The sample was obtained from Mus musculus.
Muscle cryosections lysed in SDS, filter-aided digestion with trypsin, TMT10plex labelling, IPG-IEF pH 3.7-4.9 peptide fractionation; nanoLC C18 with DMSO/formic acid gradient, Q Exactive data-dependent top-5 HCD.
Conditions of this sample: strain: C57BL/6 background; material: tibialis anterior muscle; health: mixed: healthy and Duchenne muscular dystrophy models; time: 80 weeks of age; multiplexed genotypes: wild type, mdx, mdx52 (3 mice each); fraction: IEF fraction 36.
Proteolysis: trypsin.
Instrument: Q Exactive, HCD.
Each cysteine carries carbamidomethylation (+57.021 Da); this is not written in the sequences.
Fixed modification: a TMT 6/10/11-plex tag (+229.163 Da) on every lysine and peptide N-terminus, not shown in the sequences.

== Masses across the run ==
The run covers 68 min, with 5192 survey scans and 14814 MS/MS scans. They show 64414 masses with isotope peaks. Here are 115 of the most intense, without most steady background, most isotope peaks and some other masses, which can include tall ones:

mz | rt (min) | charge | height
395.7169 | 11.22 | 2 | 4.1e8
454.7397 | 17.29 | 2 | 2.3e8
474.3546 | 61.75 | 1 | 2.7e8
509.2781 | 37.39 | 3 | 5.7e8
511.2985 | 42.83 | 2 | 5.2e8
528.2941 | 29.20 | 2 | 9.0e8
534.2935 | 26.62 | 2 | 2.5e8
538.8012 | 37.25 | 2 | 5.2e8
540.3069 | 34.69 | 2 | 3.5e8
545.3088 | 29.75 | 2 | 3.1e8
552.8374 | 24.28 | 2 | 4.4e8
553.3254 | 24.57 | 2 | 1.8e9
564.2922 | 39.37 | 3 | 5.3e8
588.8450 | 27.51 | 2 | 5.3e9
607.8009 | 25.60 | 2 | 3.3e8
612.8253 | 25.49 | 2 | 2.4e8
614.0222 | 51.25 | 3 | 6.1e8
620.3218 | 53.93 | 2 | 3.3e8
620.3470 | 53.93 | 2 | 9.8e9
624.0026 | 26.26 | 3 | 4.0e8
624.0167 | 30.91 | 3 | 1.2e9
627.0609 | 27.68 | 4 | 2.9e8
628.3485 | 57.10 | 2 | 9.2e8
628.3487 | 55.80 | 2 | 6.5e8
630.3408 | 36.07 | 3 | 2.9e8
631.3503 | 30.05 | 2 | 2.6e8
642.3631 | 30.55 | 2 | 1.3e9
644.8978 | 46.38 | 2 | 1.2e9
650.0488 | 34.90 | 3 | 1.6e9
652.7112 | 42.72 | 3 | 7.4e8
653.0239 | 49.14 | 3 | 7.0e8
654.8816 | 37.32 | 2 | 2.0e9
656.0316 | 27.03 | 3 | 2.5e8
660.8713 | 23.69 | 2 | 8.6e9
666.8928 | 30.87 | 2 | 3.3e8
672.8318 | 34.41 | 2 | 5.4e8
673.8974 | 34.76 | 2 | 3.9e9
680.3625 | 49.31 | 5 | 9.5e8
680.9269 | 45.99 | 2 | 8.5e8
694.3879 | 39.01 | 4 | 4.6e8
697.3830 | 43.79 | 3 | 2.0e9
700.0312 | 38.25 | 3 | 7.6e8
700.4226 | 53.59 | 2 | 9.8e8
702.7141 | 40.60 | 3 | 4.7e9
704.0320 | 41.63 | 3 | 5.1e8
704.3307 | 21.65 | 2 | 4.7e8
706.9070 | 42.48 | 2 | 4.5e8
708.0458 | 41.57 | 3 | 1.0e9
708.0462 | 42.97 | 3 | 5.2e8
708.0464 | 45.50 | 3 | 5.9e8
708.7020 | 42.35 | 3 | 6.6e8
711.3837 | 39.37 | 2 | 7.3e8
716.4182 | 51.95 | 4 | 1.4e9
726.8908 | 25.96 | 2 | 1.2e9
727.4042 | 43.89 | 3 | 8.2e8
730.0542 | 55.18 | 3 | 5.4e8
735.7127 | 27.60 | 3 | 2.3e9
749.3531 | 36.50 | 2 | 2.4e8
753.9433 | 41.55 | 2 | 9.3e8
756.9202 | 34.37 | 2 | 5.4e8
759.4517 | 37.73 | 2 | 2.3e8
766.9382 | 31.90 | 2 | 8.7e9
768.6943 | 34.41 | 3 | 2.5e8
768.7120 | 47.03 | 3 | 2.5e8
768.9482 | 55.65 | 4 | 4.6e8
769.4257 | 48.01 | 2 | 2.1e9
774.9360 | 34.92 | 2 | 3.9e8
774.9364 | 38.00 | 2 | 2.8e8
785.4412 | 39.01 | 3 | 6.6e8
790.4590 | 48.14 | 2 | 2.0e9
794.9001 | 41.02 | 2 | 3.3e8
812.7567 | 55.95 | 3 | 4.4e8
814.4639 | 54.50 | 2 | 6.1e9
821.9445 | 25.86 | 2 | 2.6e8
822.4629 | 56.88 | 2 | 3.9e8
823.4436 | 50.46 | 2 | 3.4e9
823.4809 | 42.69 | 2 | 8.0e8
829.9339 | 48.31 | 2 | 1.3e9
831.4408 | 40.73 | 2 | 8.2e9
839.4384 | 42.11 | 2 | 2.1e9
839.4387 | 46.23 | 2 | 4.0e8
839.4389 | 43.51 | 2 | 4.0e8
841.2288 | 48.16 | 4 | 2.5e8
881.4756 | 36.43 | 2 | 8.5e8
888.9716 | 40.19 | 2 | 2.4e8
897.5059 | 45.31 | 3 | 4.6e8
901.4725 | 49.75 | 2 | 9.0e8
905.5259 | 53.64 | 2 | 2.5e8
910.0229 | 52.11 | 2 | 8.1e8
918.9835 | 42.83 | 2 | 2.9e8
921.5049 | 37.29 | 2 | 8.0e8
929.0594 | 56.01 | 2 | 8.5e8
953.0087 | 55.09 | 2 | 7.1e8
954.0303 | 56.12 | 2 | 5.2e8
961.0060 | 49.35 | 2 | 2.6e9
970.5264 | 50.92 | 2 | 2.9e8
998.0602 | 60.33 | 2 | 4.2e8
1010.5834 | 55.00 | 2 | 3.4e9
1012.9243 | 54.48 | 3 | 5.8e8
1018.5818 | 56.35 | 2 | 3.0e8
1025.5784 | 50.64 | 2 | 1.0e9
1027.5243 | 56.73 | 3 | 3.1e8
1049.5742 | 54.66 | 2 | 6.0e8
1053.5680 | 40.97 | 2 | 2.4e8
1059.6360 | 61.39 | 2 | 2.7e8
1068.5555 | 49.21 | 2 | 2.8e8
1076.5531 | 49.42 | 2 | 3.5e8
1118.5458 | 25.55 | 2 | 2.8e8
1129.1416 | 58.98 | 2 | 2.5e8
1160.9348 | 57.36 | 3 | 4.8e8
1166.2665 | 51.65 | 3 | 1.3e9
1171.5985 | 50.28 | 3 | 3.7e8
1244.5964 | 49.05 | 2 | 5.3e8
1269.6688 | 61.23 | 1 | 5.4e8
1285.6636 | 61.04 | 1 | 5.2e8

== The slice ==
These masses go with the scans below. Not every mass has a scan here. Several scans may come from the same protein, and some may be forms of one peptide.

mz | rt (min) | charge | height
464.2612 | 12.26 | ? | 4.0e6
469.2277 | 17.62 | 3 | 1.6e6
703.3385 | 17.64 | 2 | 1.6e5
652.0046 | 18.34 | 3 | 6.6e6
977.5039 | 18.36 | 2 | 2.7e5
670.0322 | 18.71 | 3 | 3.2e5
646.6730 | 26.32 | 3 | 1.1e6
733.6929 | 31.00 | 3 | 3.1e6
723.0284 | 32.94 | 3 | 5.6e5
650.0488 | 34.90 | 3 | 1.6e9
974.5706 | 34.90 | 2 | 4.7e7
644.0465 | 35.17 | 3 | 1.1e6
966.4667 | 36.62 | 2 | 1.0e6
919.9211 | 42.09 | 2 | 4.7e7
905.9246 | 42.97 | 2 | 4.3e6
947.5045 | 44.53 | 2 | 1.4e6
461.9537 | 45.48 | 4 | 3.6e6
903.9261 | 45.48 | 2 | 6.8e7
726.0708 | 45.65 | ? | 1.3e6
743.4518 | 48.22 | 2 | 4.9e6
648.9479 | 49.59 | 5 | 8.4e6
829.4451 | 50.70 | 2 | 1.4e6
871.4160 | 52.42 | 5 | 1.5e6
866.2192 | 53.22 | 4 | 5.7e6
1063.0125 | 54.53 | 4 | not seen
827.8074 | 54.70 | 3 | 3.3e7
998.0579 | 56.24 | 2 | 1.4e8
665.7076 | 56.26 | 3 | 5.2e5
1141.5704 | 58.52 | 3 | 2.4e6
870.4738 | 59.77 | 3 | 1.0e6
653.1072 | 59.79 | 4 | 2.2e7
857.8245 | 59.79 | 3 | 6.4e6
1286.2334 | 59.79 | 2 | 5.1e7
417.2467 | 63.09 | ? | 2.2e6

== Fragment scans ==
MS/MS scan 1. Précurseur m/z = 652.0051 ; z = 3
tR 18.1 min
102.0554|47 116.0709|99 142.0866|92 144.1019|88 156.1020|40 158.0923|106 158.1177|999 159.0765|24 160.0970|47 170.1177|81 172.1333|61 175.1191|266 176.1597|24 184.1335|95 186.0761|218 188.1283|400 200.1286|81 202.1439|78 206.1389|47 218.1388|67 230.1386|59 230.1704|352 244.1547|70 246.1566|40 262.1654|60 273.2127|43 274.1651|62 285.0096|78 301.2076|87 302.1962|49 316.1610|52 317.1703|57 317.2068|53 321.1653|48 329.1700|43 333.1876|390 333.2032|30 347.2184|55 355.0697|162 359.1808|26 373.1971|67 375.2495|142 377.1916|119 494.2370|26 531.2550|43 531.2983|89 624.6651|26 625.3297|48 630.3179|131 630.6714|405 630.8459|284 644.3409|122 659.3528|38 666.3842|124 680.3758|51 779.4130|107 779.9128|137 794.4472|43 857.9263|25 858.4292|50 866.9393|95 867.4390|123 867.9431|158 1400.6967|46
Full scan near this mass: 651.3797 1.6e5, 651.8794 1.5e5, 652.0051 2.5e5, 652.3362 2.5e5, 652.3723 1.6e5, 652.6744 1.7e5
Leading candidate: ATEQEKDVM(ox)DSAR 0.99
Peak annotations: 175.1191 -> y1, 246.1566 -> y2, 333.1876 -> y3, 301.2076 -> b1, 531.2983 -> b3, 659.3528 -> b4, 630.8459 -> b7 2+, 680.3758 -> b8 2+, 158.0923 -> y1-NH3, 316.1610 -> y3-NH3, 531.2550 -> y5-CH4SO, 630.3179 -> y6-CH4SO, 273.2127 -> a1, 630.6714 -> parent-CH4SO 3+, 102.0554 -> imm E, 230.1704 -> cleaved tag

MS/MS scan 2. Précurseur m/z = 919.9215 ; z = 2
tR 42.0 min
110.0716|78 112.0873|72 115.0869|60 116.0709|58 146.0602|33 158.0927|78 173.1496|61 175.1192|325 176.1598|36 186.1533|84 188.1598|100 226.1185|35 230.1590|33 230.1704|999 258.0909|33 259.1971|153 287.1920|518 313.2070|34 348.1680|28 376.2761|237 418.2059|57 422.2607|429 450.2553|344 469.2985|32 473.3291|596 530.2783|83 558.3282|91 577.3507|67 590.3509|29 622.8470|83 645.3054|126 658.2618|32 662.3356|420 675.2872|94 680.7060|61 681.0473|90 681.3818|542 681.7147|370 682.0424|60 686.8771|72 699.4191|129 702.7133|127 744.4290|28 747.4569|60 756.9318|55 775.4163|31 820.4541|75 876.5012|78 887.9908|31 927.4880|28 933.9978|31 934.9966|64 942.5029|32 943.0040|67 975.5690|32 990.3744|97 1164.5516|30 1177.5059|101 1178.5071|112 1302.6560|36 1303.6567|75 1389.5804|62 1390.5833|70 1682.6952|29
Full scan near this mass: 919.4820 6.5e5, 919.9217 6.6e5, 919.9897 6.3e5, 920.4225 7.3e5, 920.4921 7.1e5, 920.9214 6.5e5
Leading candidate: GYPDIGW(diox)NPCGGER 0.90
Peak annotations: 175.1192 -> y1, 418.2059 -> y4, 675.2872 -> y6, 1177.5059 -> y10, 1389.5804 -> y12, 287.1920 -> b1, 450.2553 -> b2, 662.3356 -> b4, 775.4163 -> b5, 1164.5516 -> b8, 158.0927 -> y1-NH3, 658.2618 -> y6-NH3, 990.3744 -> y8-NH3, 259.1971 -> a1, 422.2607 -> a2, 112.0873 -> imm R-NH3, 230.1704 -> cleaved tag, 1178.5071 -> y10 isotope, 1390.5833 -> y12 isotope

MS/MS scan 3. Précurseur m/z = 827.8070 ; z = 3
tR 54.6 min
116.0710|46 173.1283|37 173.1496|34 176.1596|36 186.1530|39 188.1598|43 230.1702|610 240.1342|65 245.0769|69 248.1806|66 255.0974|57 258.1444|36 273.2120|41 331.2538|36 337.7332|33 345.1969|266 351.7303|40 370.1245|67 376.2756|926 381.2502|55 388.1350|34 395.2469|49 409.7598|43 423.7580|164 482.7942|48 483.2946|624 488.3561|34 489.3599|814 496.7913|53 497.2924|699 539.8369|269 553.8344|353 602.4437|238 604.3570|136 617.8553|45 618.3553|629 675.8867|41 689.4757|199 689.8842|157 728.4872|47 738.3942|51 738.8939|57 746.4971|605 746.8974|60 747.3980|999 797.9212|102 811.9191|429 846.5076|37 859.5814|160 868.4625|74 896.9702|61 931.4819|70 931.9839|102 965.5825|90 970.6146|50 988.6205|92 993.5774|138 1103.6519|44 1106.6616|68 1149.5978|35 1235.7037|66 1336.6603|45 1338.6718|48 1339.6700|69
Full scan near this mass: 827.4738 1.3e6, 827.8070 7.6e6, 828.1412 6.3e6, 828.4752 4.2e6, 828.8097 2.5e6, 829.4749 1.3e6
Leading candidate: DKSGFIEE(me)DELGSILK 0.90
Peak annotations: 376.2756 -> y1, 489.3599 -> y2, 602.4437 -> y3, 689.4757 -> y4, 746.4971 -> y5, 859.5814 -> y6, 988.6205 -> y7, 1103.6519 -> y8, 345.1969 -> b1, 351.7303 -> b2 2+, 395.2469 -> b3 2+, 846.5076 -> b4, 423.7580 -> b4 2+, 993.5774 -> b5, 497.2924 -> b5 2+, 1106.6616 -> b6, 553.8344 -> b6 2+, 1235.7037 -> b7, 618.3553 -> b7 2+, 689.8842 -> b8 2+, 747.3980 -> b9 2+, 811.9191 -> b10 2+, 868.4625 -> b11 2+, 896.9702 -> b12 2+, 728.4872 -> y5-H2O, 970.6146 -> y7-H2O, 738.3942 -> b9-H2O 2+, 931.4819 -> b13-H2O 2+, 965.5825 -> a5, 240.1342 -> int. LGS-H2O, 245.0769 -> int. DE, 258.1444 -> int. LGS, 370.1245 -> int. EE(me)D-H2O, 388.1350 -> int. EE(me)D, 230.1702 -> cleaved tag, 738.8939 -> b9-H2O 2+ isotope, 931.9839 -> b13-H2O 2+ isotope

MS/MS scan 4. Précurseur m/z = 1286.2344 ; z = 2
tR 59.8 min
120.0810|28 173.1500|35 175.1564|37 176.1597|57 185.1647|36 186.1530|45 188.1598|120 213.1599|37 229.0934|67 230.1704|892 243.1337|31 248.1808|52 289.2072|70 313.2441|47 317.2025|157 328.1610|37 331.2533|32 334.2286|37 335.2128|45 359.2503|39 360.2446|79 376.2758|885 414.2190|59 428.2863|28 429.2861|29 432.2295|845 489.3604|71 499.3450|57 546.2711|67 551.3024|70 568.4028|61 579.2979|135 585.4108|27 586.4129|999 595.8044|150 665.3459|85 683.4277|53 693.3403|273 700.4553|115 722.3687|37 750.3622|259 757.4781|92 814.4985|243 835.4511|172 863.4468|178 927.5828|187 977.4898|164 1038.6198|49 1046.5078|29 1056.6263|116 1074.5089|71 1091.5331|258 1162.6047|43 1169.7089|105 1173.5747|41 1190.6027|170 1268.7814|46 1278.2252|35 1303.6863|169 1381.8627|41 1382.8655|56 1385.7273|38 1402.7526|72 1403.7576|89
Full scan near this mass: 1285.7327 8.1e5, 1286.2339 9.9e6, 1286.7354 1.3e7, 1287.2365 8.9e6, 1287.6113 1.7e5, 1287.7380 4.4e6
Leading candidate: SDFNGLNNVLVIELGGNPLK 0.99
Peak annotations: 376.2758 -> y1, 489.3604 -> y2, 586.4129 -> y3, 700.4553 -> y4, 757.4781 -> y5, 814.4985 -> y6, 927.5828 -> y7, 1056.6263 -> y8, 1169.7089 -> y9, 1268.7814 -> y10, 1381.8627 -> y11, 317.2025 -> b1, 432.2295 -> b2, 579.2979 -> b3, 693.3403 -> b4, 750.3622 -> b5, 863.4468 -> b6, 977.4898 -> b7, 1091.5331 -> b8, 1190.6027 -> b9, 1303.6863 -> b10, 1402.7526 -> b11, 359.2503 -> y1-NH3, 568.4028 -> y3-H2O, 683.4277 -> y4-NH3, 1038.6198 -> y8-H2O, 414.2190 -> b2-H2O, 1074.5089 -> b8-NH3, 1173.5747 -> b9-NH3, 1385.7273 -> b11-NH3, 289.2072 -> a1, 551.3024 -> a3, 665.3459 -> a4, 722.3687 -> a5, 835.4511 -> a6, 1162.6047 -> a9, 185.1647 -> int. VL-CO, 213.1599 -> int. VL, 229.0934 -> int. NN, 243.1337 -> int. IE, 328.1610 -> int. NNV, 120.0810 -> imm F, 230.1704 -> cleaved tag, 1382.8655 -> y11 isotope, 1403.7576 -> b11 isotope

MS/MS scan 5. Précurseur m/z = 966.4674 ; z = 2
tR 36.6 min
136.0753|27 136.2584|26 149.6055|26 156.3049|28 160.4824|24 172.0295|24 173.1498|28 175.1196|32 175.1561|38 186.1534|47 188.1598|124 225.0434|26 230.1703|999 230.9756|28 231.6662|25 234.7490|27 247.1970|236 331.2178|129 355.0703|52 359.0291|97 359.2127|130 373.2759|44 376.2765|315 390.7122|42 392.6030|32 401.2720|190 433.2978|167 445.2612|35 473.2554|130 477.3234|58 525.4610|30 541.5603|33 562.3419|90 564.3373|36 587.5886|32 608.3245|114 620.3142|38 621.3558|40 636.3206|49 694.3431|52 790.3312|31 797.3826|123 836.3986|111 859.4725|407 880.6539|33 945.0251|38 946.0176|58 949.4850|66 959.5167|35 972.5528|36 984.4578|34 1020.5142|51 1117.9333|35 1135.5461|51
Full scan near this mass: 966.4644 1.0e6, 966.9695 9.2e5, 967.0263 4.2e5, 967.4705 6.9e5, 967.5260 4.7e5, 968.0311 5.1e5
Leading candidate: ENYGE(me)LADCCTK 0.90
Peak annotations: 376.2765 -> y1, 477.3234 -> y2, 797.3826 -> y4, 359.2127 -> b1, 473.2554 -> b2, 636.3206 -> b3, 836.3986 -> b5, 949.4850 -> b6, 1020.5142 -> b7, 1135.5461 -> b8, 331.2178 -> a1, 445.2612 -> a2, 608.3245 -> a3, 136.0753 -> imm Y, 230.1703 -> cleaved tag

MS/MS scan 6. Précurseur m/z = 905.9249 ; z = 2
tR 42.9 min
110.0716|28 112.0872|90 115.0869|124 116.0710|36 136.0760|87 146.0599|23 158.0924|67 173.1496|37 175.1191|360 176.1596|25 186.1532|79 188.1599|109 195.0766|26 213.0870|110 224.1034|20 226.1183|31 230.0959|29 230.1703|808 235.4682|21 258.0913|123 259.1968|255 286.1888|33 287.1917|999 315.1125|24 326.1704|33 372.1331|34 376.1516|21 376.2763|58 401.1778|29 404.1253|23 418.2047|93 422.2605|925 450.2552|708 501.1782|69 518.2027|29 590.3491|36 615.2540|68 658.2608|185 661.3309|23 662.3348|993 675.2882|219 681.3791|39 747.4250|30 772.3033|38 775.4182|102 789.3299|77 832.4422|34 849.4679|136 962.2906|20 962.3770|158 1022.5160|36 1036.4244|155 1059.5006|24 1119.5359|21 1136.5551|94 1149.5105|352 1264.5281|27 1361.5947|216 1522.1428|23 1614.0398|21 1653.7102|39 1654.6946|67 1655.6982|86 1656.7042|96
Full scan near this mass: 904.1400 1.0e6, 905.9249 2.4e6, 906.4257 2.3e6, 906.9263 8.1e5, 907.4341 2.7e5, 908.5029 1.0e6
Compared with scan 2, this peptide measures about 27.99 Da lighter. Shared peaks include scan 2's b1, b2, b4, b5, y1, y4 and y6. Shifted by that mass: that scan's b8 to 1136.5551, y10 to 1149.5105, y12 to 1361.5947.
Leading candidate: GYPDIGW(kyn)NPCGGER 0.90
Peak annotations: 175.1191 -> y1, 418.2047 -> y4, 675.2882 -> y6, 789.3299 -> y7, 1036.4244 -> y9, 1149.5105 -> y10, 1264.5281 -> y11, 1361.5947 -> y12, 287.1917 -> b1, 450.2552 -> b2, 662.3348 -> b4, 775.4182 -> b5, 832.4422 -> b6, 1022.5160 -> b7, 1136.5551 -> b8, 158.0924 -> y1-NH3, 401.1778 -> y4-NH3, 658.2608 -> y6-NH3, 772.3033 -> y7-NH3, 962.3770 -> y8-NH3, 1119.5359 -> b8-NH3, 259.1968 -> a1, 422.2605 -> a2, 747.4250 -> a5, 213.0870 -> int. PD, 230.0959 -> int. PC-CO, 258.0913 -> int. PC, 315.1125 -> int. PCG, 326.1704 -> int. PDI, 372.1331 -> int. NPC, 376.1516 -> int. YPD, 404.1253 -> int. CGGE, 501.1782 -> int. PCGGE, 112.0872 -> imm R-NH3, 136.0760 -> imm Y, 230.1703 -> cleaved tag

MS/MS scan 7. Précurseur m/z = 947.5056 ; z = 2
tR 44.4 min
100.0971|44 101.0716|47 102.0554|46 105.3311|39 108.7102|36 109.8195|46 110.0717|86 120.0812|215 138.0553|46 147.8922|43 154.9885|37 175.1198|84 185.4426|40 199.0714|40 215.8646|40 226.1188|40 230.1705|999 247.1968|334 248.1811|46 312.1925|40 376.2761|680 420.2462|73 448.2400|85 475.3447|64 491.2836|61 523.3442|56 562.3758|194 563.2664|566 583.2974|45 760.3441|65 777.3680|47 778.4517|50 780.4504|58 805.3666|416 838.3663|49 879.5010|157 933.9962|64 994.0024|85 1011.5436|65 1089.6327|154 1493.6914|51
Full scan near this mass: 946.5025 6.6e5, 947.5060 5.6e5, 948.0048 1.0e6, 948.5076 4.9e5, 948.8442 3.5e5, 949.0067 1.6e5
Leading candidate: W(diox)DQNPLTSESVK 0.90
Peak annotations: 376.2761 -> y1, 475.3447 -> y2, 562.3758 -> y3, 778.4517 -> y5, 879.5010 -> y6, 1089.6327 -> y8, 448.2400 -> b1, 563.2664 -> b2, 805.3666 -> b4, 420.2462 -> a1, 777.3680 -> a4, 312.1925 -> int. PLT, 101.0716 -> imm Q, 102.0554 -> imm E, 230.1705 -> cleaved tag

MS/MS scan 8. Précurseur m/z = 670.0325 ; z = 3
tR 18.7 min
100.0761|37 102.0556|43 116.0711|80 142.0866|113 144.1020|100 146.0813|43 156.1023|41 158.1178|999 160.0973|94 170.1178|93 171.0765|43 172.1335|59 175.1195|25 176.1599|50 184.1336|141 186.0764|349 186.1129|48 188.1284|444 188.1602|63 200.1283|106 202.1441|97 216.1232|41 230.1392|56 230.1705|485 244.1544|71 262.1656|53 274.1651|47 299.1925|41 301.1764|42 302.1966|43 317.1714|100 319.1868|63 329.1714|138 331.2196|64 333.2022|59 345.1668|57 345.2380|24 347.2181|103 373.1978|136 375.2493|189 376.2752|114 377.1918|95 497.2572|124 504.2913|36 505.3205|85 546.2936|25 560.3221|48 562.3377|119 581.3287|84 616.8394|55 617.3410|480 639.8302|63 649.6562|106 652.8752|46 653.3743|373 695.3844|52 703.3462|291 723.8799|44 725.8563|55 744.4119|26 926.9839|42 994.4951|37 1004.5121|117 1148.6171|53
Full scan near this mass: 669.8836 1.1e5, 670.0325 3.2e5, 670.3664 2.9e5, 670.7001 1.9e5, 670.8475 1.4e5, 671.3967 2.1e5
Leading candidate: TQEDPSSKDGEK 0.90
Peak annotations: 376.2752 -> y1, 505.3205 -> y2, 562.3377 -> y3, 653.3743 -> y8 2+, 331.2196 -> b1, 703.3462 -> b4, 723.8799 -> b9 2+, 244.1544 -> y2-H2O 2+, 560.3221 -> a3, 102.0556 -> imm E, 230.1705 -> cleaved tag

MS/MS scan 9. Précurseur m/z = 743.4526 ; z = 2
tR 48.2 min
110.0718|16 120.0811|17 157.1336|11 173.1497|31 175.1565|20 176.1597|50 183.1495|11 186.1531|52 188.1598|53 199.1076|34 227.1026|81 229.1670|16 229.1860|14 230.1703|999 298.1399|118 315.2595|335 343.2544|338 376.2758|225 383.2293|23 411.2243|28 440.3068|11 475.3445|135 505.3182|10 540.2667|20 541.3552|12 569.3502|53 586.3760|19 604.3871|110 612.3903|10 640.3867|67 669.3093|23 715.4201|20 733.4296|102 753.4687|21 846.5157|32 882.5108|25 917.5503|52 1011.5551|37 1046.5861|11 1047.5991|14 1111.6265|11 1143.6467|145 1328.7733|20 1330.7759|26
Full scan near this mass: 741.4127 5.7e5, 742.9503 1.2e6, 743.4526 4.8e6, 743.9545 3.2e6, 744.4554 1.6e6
Leading candidate: LPEAIEEVK 0.99
Peak annotations: 376.2758 -> y1, 475.3445 -> y2, 604.3871 -> y3, 733.4296 -> y4, 846.5157 -> y5, 917.5503 -> y6, 1046.5861 -> y7, 1143.6467 -> y8, 343.2544 -> b1, 440.3068 -> b2, 569.3502 -> b3, 640.3867 -> b4, 753.4687 -> b5, 882.5108 -> b6, 1011.5551 -> b7, 586.3760 -> y3-H2O, 715.4201 -> y4-H2O, 315.2595 -> a1, 541.3552 -> a3, 612.3903 -> a4, 199.1076 -> int. PE-CO, 227.1026 -> int. PE, 298.1399 -> int. PEA, 411.2243 -> int. PEAI, 540.2667 -> int. PEAIE, 669.3093 -> int. PEAIEE, 230.1703 -> cleaved tag

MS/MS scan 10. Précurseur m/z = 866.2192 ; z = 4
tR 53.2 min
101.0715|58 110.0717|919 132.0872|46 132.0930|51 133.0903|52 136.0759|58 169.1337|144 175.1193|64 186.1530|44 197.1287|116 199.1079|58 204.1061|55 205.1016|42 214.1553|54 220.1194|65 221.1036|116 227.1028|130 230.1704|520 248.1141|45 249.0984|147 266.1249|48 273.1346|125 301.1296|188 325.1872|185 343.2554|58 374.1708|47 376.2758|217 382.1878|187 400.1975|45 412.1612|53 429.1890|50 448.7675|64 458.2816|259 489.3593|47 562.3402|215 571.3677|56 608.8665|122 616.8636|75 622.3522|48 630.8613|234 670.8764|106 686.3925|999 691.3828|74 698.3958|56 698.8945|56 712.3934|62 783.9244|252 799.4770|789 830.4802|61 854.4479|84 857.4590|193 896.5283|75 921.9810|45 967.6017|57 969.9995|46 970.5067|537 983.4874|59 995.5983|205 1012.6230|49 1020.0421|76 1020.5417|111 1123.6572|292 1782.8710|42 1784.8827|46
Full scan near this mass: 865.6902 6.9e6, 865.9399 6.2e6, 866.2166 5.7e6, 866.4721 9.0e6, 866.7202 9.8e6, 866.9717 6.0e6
Leading candidate: LDLDLPVQHYVPEFPEKEYEGEK 0.99
Peak annotations: 376.2758 -> y1, 562.3402 -> y3, 691.3828 -> y4, 854.4479 -> y5, 983.4874 -> y6, 670.8764 -> y7 2+, 783.9244 -> y9 2+, 857.4590 -> y10 2+, 921.9810 -> y11 2+, 970.5067 -> y12 2+, 1020.0421 -> y13 2+, 343.2554 -> b1, 458.2816 -> b2, 571.3677 -> b3, 686.3925 -> b4, 799.4770 -> b5, 896.5283 -> b6, 995.5983 -> b7, 1123.6572 -> b8, 630.8613 -> b9 2+, 712.3934 -> b10 2+, 622.3522 -> b9-NH3 2+, 967.6017 -> a7, 169.1337 -> int. PV-CO, 197.1287 -> int. PV, 199.1079 -> int. PE-CO, 227.1028 -> int. PE, 266.1249 -> int. QH, 273.1346 -> int. HY-CO, 301.1296 -> int. HY, 325.1872 -> int. PVQ, 374.1708 -> int. PEF, 400.1975 -> int. HYV, 429.1890 -> int. QHY, 101.0715 -> imm Q, 110.0717 -> imm H, 136.0759 -> imm Y, 230.1704 -> cleaved tag, 1020.5417 -> y13 2+ isotope

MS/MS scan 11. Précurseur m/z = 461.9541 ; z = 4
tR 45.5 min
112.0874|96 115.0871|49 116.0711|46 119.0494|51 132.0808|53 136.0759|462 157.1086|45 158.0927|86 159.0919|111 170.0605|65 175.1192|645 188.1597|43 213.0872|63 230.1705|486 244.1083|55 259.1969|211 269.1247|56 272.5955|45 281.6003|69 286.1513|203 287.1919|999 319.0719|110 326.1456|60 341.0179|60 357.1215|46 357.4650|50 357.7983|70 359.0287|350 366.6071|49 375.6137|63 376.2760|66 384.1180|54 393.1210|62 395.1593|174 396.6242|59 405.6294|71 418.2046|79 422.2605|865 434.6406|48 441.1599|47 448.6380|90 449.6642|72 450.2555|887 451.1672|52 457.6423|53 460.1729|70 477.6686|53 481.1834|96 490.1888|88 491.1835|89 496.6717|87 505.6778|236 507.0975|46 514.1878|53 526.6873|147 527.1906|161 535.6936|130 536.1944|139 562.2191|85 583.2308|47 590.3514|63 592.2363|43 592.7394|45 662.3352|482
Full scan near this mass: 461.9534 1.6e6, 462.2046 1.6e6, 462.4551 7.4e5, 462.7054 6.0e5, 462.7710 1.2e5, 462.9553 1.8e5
Leading candidate: GYPDIGWNPCGGER with a calcium ion in place of two protons (+37.947 Da) (unlocalised) 0.40; or other 0.60
Peak annotations: 175.1192 -> y1, 357.1215 -> y6 2+, 535.6936 -> y9 2+, 592.2363 -> y10 2+, 287.1919 -> b1, 450.2555 -> b2, 662.3352 -> b4, 157.1086 -> y1-H2O, 158.0927 -> y1-NH3, 405.6294 -> y7-NH3 2+, 526.6873 -> y9-H2O 2+, 583.2308 -> y10-H2O 2+, 259.1969 -> a1, 422.2605 -> a2, 213.0872 -> int. PD, 244.1083 -> int. GW, 112.0874 -> imm R-NH3, 136.0759 -> imm Y, 159.0919 -> imm W, 230.1705 -> cleaved tag, 527.1906 -> y9-H2O 2+ isotope, 536.1944 -> y9 2+ isotope, 592.7394 -> y10 2+ isotope

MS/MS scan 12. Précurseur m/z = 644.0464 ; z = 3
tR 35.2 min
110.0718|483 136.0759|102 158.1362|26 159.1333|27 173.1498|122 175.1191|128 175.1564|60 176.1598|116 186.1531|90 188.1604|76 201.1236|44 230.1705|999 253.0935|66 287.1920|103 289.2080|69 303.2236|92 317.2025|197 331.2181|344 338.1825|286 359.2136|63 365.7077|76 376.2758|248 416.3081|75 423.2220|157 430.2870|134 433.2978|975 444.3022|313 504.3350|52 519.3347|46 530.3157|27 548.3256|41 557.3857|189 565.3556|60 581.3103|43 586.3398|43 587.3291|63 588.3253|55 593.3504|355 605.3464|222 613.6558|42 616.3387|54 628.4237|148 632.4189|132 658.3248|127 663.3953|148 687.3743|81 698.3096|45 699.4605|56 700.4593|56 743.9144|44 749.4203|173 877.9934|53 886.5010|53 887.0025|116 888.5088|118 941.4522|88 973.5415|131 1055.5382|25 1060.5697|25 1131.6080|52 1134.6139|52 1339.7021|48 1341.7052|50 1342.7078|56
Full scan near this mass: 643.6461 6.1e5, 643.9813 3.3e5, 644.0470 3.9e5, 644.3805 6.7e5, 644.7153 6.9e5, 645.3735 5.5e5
Leading candidate: TLLAAGDKD(-h2o)GDGK 0.70; or TLLAAGD(-h2o)KDGDGK 0.20
The site of the modification is ambiguous.
Peak annotations (best match): 376.2758 -> y1, 433.2978 -> y2, 548.3256 -> y3, 605.3464 -> y4, 530.3157 -> y6 2+, 616.3387 -> y8 2+, 687.3743 -> y10 2+, 743.9144 -> y11 2+, 331.2181 -> b1, 444.3022 -> b2, 557.3857 -> b3, 628.4237 -> b4, 699.4605 -> b5, 663.3953 -> b9 2+, 749.4203 -> b11 2+, 588.3253 -> y4-NH3, 303.2236 -> a1, 416.3081 -> a2, 230.1705 -> cleaved tag

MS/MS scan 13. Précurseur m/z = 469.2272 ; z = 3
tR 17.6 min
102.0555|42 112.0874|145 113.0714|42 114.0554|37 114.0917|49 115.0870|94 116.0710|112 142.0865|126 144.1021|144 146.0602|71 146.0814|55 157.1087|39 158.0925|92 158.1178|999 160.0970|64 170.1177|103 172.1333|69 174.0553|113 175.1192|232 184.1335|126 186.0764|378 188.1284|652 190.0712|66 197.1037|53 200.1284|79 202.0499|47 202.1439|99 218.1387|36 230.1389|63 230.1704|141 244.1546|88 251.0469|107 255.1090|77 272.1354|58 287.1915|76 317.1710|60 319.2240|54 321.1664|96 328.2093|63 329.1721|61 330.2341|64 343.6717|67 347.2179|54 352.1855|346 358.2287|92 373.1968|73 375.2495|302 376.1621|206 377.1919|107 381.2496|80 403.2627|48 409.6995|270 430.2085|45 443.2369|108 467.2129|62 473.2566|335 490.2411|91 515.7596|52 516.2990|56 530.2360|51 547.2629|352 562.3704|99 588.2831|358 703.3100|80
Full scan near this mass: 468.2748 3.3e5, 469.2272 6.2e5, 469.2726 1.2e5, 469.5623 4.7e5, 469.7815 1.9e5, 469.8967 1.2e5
Leading candidate: GADDDRGPW(diox)R 0.90
Peak annotations: 175.1192 -> y1, 490.2411 -> y3, 547.2629 -> y4, 352.1855 -> y5 2+, 409.6995 -> y6 2+, 467.2129 -> y7 2+, 287.1915 -> b1, 358.2287 -> b2, 473.2566 -> b3, 588.2831 -> b4, 703.3100 -> b5, 430.2085 -> b6 2+, 157.1087 -> y1-H2O, 158.0925 -> y1-NH3, 376.1621 -> y2-NH3, 530.2360 -> y4-NH3, 343.6717 -> y5-NH3 2+, 330.2341 -> a2, 112.0874 -> imm R-NH3, 230.1704 -> cleaved tag

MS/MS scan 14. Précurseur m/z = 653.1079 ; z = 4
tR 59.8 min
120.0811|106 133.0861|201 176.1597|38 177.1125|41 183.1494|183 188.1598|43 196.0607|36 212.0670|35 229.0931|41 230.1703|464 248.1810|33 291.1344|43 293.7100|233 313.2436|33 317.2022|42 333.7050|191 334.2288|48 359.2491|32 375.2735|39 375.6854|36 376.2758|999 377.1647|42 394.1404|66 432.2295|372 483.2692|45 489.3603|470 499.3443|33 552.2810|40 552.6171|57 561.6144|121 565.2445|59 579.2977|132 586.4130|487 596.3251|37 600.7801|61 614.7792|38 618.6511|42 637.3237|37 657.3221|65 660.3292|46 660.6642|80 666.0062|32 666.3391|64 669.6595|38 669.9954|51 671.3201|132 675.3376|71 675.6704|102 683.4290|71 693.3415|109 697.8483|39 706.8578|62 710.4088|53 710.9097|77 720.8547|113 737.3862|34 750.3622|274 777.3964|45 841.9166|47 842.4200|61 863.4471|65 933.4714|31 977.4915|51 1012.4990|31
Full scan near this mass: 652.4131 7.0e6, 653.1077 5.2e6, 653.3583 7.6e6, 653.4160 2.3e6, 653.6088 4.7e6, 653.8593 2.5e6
Compared with scan 4, the neutral mass is about 37.95 Da heavier. The peaks in common include scan 4's b3, b4, b5, b6, b7, y1, y2 and y3.
Leading candidate: SDFNGLNNVLVIELGGNPLK, carrying a calcium ion in place of two protons (+37.947 Da) at an undetermined site 0.90
Peak annotations: 376.2758 -> y1, 489.3603 -> y2, 586.4130 -> y3, 293.7100 -> y3 2+, 710.4088 -> y11 2+, 317.2022 -> b1, 432.2295 -> b2, 579.2977 -> b3, 693.3415 -> b4, 750.3622 -> b5, 863.4471 -> b6, 977.4915 -> b7, 359.2491 -> y1-NH3, 683.4290 -> y4-NH3, 229.0931 -> int. NN, 120.0811 -> imm F, 230.1703 -> cleaved tag, 710.9097 -> y11 2+ isotope

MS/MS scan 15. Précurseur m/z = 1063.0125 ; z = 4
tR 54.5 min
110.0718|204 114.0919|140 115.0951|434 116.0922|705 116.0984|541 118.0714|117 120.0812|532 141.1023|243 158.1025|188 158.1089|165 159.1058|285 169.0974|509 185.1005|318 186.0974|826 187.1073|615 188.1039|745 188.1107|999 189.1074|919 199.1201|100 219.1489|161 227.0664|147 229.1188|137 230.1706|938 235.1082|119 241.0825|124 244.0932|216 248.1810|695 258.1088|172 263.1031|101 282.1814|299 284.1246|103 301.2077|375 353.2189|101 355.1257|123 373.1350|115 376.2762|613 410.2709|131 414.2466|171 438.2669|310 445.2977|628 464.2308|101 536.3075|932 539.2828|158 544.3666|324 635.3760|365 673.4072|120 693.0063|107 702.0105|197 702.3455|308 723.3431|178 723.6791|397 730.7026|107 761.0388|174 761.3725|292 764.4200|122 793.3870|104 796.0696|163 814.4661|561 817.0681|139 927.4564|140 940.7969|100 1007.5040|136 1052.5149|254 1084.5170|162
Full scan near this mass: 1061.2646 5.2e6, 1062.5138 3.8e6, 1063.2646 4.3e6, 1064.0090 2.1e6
Leading candidate: not identified

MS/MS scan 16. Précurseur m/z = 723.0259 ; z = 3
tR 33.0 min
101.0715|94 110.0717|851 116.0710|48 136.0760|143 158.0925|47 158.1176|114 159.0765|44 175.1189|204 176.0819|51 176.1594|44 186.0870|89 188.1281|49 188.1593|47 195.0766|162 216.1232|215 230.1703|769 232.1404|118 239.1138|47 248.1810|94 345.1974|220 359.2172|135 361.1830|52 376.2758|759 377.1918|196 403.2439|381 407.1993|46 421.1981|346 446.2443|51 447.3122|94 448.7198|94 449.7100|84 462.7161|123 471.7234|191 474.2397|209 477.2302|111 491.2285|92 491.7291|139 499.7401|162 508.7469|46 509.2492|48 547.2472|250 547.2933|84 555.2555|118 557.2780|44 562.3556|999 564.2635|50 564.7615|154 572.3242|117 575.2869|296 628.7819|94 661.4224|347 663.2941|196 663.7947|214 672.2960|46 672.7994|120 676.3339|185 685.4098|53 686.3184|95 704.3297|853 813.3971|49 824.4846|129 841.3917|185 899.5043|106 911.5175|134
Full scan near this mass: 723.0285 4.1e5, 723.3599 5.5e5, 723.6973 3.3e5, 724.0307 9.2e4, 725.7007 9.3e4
Leading candidate: DETEHTGQESYVWK 0.90
Peak annotations: 376.2758 -> y1, 562.3556 -> y2, 661.4224 -> y3, 824.4846 -> y4, 911.5175 -> y5, 345.1974 -> b1, 474.2397 -> b2, 575.2869 -> b3, 704.3297 -> b4, 841.3917 -> b5, 421.1981 -> b5 2+, 471.7234 -> b6 2+, 564.2635 -> b8 2+, 628.7819 -> b9 2+, 672.2960 -> b10 2+, 557.2780 -> b3-H2O, 686.3184 -> b4-H2O, 462.7161 -> b6-H2O 2+, 491.2285 -> b7-H2O 2+, 555.2555 -> b8-H2O 2+, 663.2941 -> b10-H2O 2+, 446.2443 -> a2, 547.2933 -> a3, 676.3339 -> a4, 813.3971 -> a5, 158.0925 -> int. GQ-CO, 159.0765 -> int. TG, 186.0870 -> int. GQ, 239.1138 -> int. HT, 101.0715 -> imm Q, 110.0717 -> imm H, 136.0760 -> imm Y, 230.1703 -> cleaved tag, 663.7947 -> b10-H2O 2+ isotope

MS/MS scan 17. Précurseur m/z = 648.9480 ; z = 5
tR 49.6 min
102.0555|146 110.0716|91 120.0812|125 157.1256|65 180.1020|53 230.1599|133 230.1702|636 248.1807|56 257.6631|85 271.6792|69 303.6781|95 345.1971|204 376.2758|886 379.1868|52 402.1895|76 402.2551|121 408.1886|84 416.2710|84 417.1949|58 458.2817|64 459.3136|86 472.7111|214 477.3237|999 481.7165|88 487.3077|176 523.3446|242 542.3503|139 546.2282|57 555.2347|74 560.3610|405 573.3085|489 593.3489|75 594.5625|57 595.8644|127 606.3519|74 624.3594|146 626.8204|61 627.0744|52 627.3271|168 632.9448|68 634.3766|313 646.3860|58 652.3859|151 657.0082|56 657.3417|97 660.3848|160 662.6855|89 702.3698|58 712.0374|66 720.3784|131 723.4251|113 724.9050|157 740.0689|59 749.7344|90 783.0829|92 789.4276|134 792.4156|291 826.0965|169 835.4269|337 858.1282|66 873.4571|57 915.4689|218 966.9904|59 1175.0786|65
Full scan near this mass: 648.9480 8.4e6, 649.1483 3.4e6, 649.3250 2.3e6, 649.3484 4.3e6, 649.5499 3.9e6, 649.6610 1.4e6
Leading candidate: DIDFLKEEEHDRFLEEIM(ox)TK 0.99
Peak annotations: 376.2758 -> y1, 477.3237 -> y2, 624.3594 -> y3, 345.1971 -> b1, 458.2817 -> b2, 573.3085 -> b3, 720.3784 -> b4, 595.8644 -> b6 2+, 660.3848 -> b7 2+, 724.9050 -> b8 2+, 789.4276 -> b9 2+, 915.4689 -> b11 2+, 662.6855 -> b12 3+, 792.4156 -> b15 3+, 835.4269 -> b16 3+, 459.3136 -> y2-H2O, 230.1599 -> y2-H2O 2+, 560.3610 -> y3-CH4SO, 606.3519 -> y3-H2O, 303.6781 -> y3-H2O 2+, 702.3698 -> b4-H2O, 487.3077 -> int. KE, 102.0555 -> imm E, 110.0716 -> imm H, 120.0812 -> imm F, 230.1702 -> cleaved tag

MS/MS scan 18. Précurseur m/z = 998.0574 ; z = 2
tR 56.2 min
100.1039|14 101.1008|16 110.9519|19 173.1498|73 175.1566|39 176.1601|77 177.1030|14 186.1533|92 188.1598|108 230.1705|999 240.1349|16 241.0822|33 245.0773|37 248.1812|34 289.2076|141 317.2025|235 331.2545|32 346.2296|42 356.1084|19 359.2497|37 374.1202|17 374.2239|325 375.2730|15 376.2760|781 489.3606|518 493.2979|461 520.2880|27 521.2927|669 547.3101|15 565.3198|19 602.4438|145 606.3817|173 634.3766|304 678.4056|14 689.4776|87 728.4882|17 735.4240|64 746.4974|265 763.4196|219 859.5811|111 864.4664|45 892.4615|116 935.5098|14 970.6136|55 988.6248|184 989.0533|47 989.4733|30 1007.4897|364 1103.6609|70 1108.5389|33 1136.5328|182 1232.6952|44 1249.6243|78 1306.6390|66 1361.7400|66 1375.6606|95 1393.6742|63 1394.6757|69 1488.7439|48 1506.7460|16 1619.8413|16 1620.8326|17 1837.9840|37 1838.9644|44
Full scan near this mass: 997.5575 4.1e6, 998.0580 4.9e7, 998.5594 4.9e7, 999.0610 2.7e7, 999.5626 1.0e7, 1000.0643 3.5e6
Relative to scan 3, the neutral mass is about 486.30 Da lighter. Recurring here: scan 3's y1, y2, y3, y4, y5, y6, y7 and y8.
Leading candidate: SGFIEEDELGSILK 0.99
Peak annotations: 376.2760 -> y1, 489.3606 -> y2, 602.4438 -> y3, 689.4776 -> y4, 746.4974 -> y5, 859.5811 -> y6, 988.6248 -> y7, 1103.6609 -> y8, 1232.6952 -> y9, 1361.7400 -> y10, 317.2025 -> b1, 374.2239 -> b2, 521.2927 -> b3, 634.3766 -> b4, 763.4196 -> b5, 892.4615 -> b6, 1007.4897 -> b7, 1136.5328 -> b8, 1249.6243 -> b9, 1306.6390 -> b10, 1393.6742 -> b11, 1506.7460 -> b12, 1619.8413 -> b13, 359.2497 -> y1-NH3, 728.4882 -> y5-H2O, 970.6136 -> y7-H2O, 989.4733 -> b7-H2O, 1375.6606 -> b11-H2O, 1488.7439 -> b12-H2O, 289.2076 -> a1, 346.2296 -> a2, 493.2979 -> a3, 606.3817 -> a4, 735.4240 -> a5, 864.4664 -> a6, 1108.5389 -> a8, 989.0533 -> parent-H2O 2+, 245.0773 -> int. ED, 356.1084 -> int. EED-H2O, 374.1202 -> int. EED, 230.1705 -> cleaved tag, 1394.6757 -> b11 isotope, 1620.8326 -> b13 isotope

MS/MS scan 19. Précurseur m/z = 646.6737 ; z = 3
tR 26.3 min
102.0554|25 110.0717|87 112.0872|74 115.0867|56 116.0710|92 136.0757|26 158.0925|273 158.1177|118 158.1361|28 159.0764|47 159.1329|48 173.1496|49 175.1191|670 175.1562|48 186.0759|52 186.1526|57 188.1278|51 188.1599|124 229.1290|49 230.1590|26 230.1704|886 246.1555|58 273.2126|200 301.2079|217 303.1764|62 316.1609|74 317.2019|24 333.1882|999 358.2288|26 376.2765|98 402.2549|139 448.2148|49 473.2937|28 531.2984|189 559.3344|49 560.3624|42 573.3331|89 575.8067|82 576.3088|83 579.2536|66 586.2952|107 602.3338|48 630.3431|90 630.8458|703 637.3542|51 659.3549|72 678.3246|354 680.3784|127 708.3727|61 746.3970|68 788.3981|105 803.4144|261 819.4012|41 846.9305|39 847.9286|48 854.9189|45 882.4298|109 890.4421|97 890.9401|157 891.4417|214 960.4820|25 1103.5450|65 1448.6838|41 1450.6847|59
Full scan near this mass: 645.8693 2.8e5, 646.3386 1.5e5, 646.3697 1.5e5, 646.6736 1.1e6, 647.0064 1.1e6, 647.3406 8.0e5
Relative to scan 1, this peptide measures about 15.99 Da lighter. The peaks in common include scan 1's b1, b3, b4, b7 2+, b8 2+, y1, y2 and y3.
Leading candidate: ATEQEKDVMDSAR 0.99
Peak annotations: 175.1191 -> y1, 246.1555 -> y2, 333.1882 -> y3, 448.2148 -> y4, 579.2536 -> y5, 678.3246 -> y6, 575.8067 -> y8 2+, 819.4012 -> y12 2+, 301.2079 -> b1, 402.2549 -> b2, 531.2984 -> b3, 659.3549 -> b4, 788.3981 -> b5, 573.3331 -> b6 2+, 630.8458 -> b7 2+, 680.3784 -> b8 2+, 803.4144 -> b10 2+, 846.9305 -> b11 2+, 158.0925 -> y1-NH3, 229.1290 -> y2-NH3, 316.1609 -> y3-NH3, 273.2126 -> a1, 159.0764 -> int. SA, 473.2937 -> int. KD, 602.3338 -> int. EKD, 102.0554 -> imm E, 112.0872 -> imm R-NH3, 230.1704 -> cleaved tag, 576.3088 -> y8 2+ isotope

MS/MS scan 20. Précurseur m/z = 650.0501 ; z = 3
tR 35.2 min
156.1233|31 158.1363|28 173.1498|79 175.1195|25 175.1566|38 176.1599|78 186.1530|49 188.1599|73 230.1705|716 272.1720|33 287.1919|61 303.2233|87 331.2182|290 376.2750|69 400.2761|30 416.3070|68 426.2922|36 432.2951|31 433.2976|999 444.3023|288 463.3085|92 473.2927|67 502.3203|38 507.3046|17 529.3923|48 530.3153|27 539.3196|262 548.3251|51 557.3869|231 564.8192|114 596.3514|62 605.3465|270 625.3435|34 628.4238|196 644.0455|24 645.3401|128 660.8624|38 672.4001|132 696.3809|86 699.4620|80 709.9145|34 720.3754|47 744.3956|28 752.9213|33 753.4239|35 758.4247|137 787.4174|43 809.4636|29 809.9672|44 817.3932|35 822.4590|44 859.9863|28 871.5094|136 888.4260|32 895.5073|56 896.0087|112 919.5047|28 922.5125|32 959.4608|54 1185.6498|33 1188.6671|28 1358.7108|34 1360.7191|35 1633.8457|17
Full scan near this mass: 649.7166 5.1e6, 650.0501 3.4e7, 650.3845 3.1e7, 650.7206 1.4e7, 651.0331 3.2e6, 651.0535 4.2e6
Leading candidate: TLLAAGDKDGDGK 0.99
Peak annotations: 376.2750 -> y1, 433.2976 -> y2, 548.3251 -> y3, 605.3465 -> y4, 720.3754 -> y5, 539.3196 -> y6 2+, 625.3435 -> y8 2+, 660.8624 -> y9 2+, 696.3809 -> y10 2+, 752.9213 -> y11 2+, 809.4636 -> y12 2+, 331.2182 -> b1, 444.3023 -> b2, 557.3869 -> b3, 628.4238 -> b4, 699.4620 -> b5, 871.5094 -> b7, 672.4001 -> b9 2+, 758.4247 -> b11 2+, 530.3153 -> y3-H2O, 426.2922 -> b2-H2O, 303.2233 -> a1, 416.3070 -> a2, 529.3923 -> a3, 644.0455 -> parent-H2O 3+, 473.2927 -> int. DK, 645.3401 -> int. GDKD, 230.1705 -> cleaved tag, 753.4239 -> y11 2+ isotope, 809.9672 -> y12 2+ isotope

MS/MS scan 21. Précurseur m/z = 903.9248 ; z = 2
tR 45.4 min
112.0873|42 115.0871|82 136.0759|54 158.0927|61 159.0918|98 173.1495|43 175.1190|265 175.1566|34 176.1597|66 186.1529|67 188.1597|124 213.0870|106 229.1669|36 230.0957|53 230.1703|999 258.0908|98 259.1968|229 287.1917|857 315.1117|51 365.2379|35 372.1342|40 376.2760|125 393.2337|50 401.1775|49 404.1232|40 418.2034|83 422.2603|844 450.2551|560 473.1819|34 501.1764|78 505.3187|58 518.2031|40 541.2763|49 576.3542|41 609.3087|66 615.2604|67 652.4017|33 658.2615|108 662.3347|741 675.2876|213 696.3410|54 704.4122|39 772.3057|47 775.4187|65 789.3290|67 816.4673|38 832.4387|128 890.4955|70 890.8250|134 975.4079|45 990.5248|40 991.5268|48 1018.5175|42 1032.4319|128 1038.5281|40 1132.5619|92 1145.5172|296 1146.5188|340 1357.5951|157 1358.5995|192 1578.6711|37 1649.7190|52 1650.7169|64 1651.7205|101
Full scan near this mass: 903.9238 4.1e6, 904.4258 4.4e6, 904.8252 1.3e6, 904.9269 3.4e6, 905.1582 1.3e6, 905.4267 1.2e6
Against scan 6, the neutral mass is about 4.00 Da lighter. Recurring here: scan 6's b2, b4, b5, b6, y1, y4, y6 and y7. Shifted by that mass: scan 6's b7 to 1018.5175, b8 to 1132.5619, y9 to 1032.4319, y10 to 1145.5172, y12 to 1357.5951.
Leading candidate: GYPDIGWNPCGGER 0.99
Peak annotations: 175.1190 -> y1, 418.2034 -> y4, 675.2876 -> y6, 789.3290 -> y7, 975.4079 -> y8, 1032.4319 -> y9, 1145.5172 -> y10, 1357.5951 -> y12, 287.1917 -> b1, 450.2551 -> b2, 662.3347 -> b4, 775.4187 -> b5, 832.4387 -> b6, 1018.5175 -> b7, 1132.5619 -> b8, 158.0927 -> y1-NH3, 401.1775 -> y4-NH3, 658.2615 -> y6-NH3, 772.3057 -> y7-NH3, 259.1968 -> a1, 422.2603 -> a2, 990.5248 -> a7, 213.0870 -> int. PD, 230.0957 -> int. PC-CO, 258.0908 -> int. PC, 315.1117 -> int. PCG, 372.1342 -> int. NPC, 404.1232 -> int. CGGE, 501.1764 -> int. PCGGE, 112.0873 -> imm R-NH3, 136.0759 -> imm Y, 159.0918 -> imm W, 230.1703 -> cleaved tag, 991.5268 -> a7 isotope, 1146.5188 -> y10 isotope, 1358.5995 -> y12 isotope

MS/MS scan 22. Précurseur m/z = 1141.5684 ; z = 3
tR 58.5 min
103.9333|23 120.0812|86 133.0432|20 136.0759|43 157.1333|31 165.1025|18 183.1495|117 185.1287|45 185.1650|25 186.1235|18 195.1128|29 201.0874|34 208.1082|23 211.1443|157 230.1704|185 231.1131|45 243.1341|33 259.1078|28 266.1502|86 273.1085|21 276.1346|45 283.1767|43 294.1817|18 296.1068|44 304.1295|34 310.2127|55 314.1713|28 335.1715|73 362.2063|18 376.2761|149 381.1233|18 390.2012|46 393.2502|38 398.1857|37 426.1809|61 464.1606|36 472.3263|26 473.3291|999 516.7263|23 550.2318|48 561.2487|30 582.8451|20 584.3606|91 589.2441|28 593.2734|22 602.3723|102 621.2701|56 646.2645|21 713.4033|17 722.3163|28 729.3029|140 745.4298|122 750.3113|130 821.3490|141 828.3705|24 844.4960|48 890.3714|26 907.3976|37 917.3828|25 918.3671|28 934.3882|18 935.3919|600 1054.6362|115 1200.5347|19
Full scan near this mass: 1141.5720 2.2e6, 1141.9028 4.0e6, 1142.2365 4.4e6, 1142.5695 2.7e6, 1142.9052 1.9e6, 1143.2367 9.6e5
Leading candidate: CCAEANPPACYGTVLAEFQPLVE(me)EPK 0.90
Peak annotations: 376.2761 -> y1, 473.3291 -> y2, 602.3723 -> y3, 745.4298 -> y4, 844.4960 -> y5, 1054.6362 -> y7, 390.2012 -> b1, 550.2318 -> b2, 621.2701 -> b3, 750.3113 -> b4, 821.3490 -> b5, 935.3919 -> b6, 1200.5347 -> b9, 584.3606 -> y3-H2O, 582.8451 -> y8-H2O 2+, 917.3828 -> b6-H2O, 918.3671 -> b6-NH3, 362.2063 -> a1, 593.2734 -> a3, 722.3163 -> a4, 907.3976 -> a6, 157.1333 -> int. LA-CO, 183.1495 -> int. PL-CO, 185.1287 -> int. LA, 195.1128 -> int. PP, 201.0874 -> int. AE, 211.1443 -> int. PL, 243.1341 -> int. VE(me), 266.1502 -> int. PPA, 273.1085 -> int. E(me)E, 276.1346 -> int. FQ, 310.2127 -> int. PLV, 314.1713 -> int. LAE, 381.1233 -> int. CYG, 426.1809 -> int. PPAC, 589.2441 -> int. PPACY, 646.2645 -> int. PPACYG, 120.0812 -> imm F, 133.0432 -> imm C(cam), 136.0759 -> imm Y, 230.1704 -> cleaved tag

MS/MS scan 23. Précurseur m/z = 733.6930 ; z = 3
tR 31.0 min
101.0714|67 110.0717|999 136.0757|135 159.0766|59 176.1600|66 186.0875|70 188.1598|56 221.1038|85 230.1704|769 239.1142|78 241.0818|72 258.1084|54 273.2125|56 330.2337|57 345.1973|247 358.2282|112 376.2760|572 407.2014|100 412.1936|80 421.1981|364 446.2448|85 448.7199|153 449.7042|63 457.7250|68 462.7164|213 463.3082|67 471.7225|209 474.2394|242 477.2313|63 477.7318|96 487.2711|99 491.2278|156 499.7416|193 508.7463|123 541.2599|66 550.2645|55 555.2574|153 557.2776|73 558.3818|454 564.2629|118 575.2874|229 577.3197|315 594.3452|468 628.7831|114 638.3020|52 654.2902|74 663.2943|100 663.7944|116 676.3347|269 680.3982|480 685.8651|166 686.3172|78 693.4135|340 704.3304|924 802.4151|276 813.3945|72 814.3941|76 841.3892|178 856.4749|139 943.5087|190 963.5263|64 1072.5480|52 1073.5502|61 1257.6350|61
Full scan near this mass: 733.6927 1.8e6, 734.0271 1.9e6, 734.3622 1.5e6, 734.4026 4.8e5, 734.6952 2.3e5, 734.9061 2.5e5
Compared with scan 16, this peptide measures about 32.00 Da heavier. Recurring here: that scan's b3, b4, b5, b5 2+, b6 2+, b8 2+, b9 2+ and y1. Moved by the same mass: scan 16's y2 to 594.3452, y3 to 693.4135, y4 to 856.4749, y5 to 943.5087.
Leading candidate: DETEHTGQESYVW(diox)K 0.90
Peak annotations: 376.2760 -> y1, 594.3452 -> y2, 693.4135 -> y3, 856.4749 -> y4, 943.5087 -> y5, 1072.5480 -> y6, 1257.6350 -> y8, 345.1973 -> b1, 474.2394 -> b2, 575.2874 -> b3, 704.3304 -> b4, 841.3892 -> b5, 421.1981 -> b5 2+, 471.7225 -> b6 2+, 564.2629 -> b8 2+, 628.7831 -> b9 2+, 577.3197 -> y2-NH3, 557.2776 -> b3-H2O, 686.3172 -> b4-H2O, 412.1936 -> b5-H2O 2+, 462.7164 -> b6-H2O 2+, 491.2278 -> b7-H2O 2+, 555.2574 -> b8-H2O 2+, 663.2943 -> b10-H2O 2+, 446.2448 -> a2, 676.3347 -> a4, 813.3945 -> a5, 159.0766 -> int. TG, 186.0875 -> int. GQ, 221.1038 -> int. HT-H2O, 239.1142 -> int. HT, 258.1084 -> int. QE, 101.0714 -> imm Q, 110.0717 -> imm H, 136.0757 -> imm Y, 230.1704 -> cleaved tag, 663.7944 -> b10-H2O 2+ isotope, 814.3941 -> a5 isotope, 1073.5502 -> y6 isotope

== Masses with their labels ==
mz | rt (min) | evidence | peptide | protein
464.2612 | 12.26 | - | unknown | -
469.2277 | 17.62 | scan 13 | GADDDRGPW(diox)R | Eif3a
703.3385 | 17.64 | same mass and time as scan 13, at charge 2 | GADDDRGPW(diox)R | Eif3a
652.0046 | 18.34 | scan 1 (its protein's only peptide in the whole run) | ATEQEKDVM(ox)DSAR | Ecpas (rests on one peptide)
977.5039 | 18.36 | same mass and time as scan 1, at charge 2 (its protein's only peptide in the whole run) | ATEQEKDVM(ox)DSAR | Ecpas (rests on one peptide)
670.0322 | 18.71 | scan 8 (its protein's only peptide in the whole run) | TQEDPSSKDGEK | Slc35c1 (rests on one peptide)
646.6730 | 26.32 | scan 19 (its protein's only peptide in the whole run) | ATEQEKDVMDSAR | Ecpas (rests on one peptide)
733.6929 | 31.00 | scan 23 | DETEHTGQESYVW(diox)K | Ryr1 (or a close relative)
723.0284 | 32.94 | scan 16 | DETEHTGQESYVWK | Ryr1 (or a close relative)
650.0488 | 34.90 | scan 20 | TLLAAGDKDGDGK | Pvalb
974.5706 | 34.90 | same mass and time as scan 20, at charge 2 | TLLAAGDKDGDGK | Pvalb
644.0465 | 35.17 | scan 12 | TLLAAGDKD(-h2o)GDGK (site uncertain) | Pvalb
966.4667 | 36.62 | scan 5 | ENYGE(me)LADCCTK | Alb
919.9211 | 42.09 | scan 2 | GYPDIGW(diox)NPCGGER | Ryr1
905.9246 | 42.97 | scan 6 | GYPDIGW(kyn)NPCGGER | Ryr1
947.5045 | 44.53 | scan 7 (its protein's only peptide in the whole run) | W(diox)DQNPLTSESVK | Pgm2 (rests on one peptide)
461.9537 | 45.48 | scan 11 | GYPDIGWNPCGGER with a calcium ion in place of two protons (+37.947 Da) (unlocalised) (only a guess) | Ryr1, if the peptide is right
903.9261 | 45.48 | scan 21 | GYPDIGWNPCGGER | Ryr1
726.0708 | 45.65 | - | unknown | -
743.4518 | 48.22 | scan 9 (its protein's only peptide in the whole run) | LPEAIEEVK | Grhpr (rests on one peptide)
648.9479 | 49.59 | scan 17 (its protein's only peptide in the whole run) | DIDFLKEEEHDRFLEEIM(ox)TK | Impdh2 (rests on one peptide)
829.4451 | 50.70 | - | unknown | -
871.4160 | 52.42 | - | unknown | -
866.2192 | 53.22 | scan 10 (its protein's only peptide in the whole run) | LDLDLPVQHYVPEFPEKEYEGEK | Lactb (rests on one peptide)
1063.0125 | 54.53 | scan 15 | unknown | -
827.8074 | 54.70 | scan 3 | DKSGFIEE(me)DELGSILK | Pvalb
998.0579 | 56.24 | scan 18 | SGFIEEDELGSILK | Pvalb
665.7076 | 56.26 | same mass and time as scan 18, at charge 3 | SGFIEEDELGSILK | Pvalb
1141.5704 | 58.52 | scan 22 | CCAEANPPACYGTVLAEFQPLVE(me)EPK | Alb
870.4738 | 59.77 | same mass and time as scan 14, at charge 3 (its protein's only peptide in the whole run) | SDFNGLNNVLVIELGGNPLK, carrying a calcium ion in place of two protons (+37.947 Da) at an undetermined site | Dcn (rests on one peptide)
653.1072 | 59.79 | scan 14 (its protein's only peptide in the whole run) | SDFNGLNNVLVIELGGNPLK, carrying a calcium ion in place of two protons (+37.947 Da) at an undetermined site | Dcn (rests on one peptide)
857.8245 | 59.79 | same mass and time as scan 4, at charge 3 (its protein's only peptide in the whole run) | SDFNGLNNVLVIELGGNPLK | Dcn (rests on one peptide)
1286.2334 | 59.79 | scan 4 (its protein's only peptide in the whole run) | SDFNGLNNVLVIELGGNPLK | Dcn (rests on one peptide)
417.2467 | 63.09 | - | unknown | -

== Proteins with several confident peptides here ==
- Scans 2, 6, 16, 21 and 23: 2 peptides of Ryanodine receptor 1 (Ryr1, E9PZQ0). These scans cover residues 2318-2331 and 4997-5010 of its 5035 residues. 1 of the peptides could also come from a close relative. Scan 11 may belong here too.
- Scans 3, 12, 18 and 20: 3 peptides of Parvalbumin alpha (Pvalb, P32848). These scans cover residues 54-69 and 85-97 of its 110 residues.
- Scans 5 and 22: 2 peptides of Albumin (Alb, P07724). These scans cover residues 106-117 and 384-409 of its 608 residues.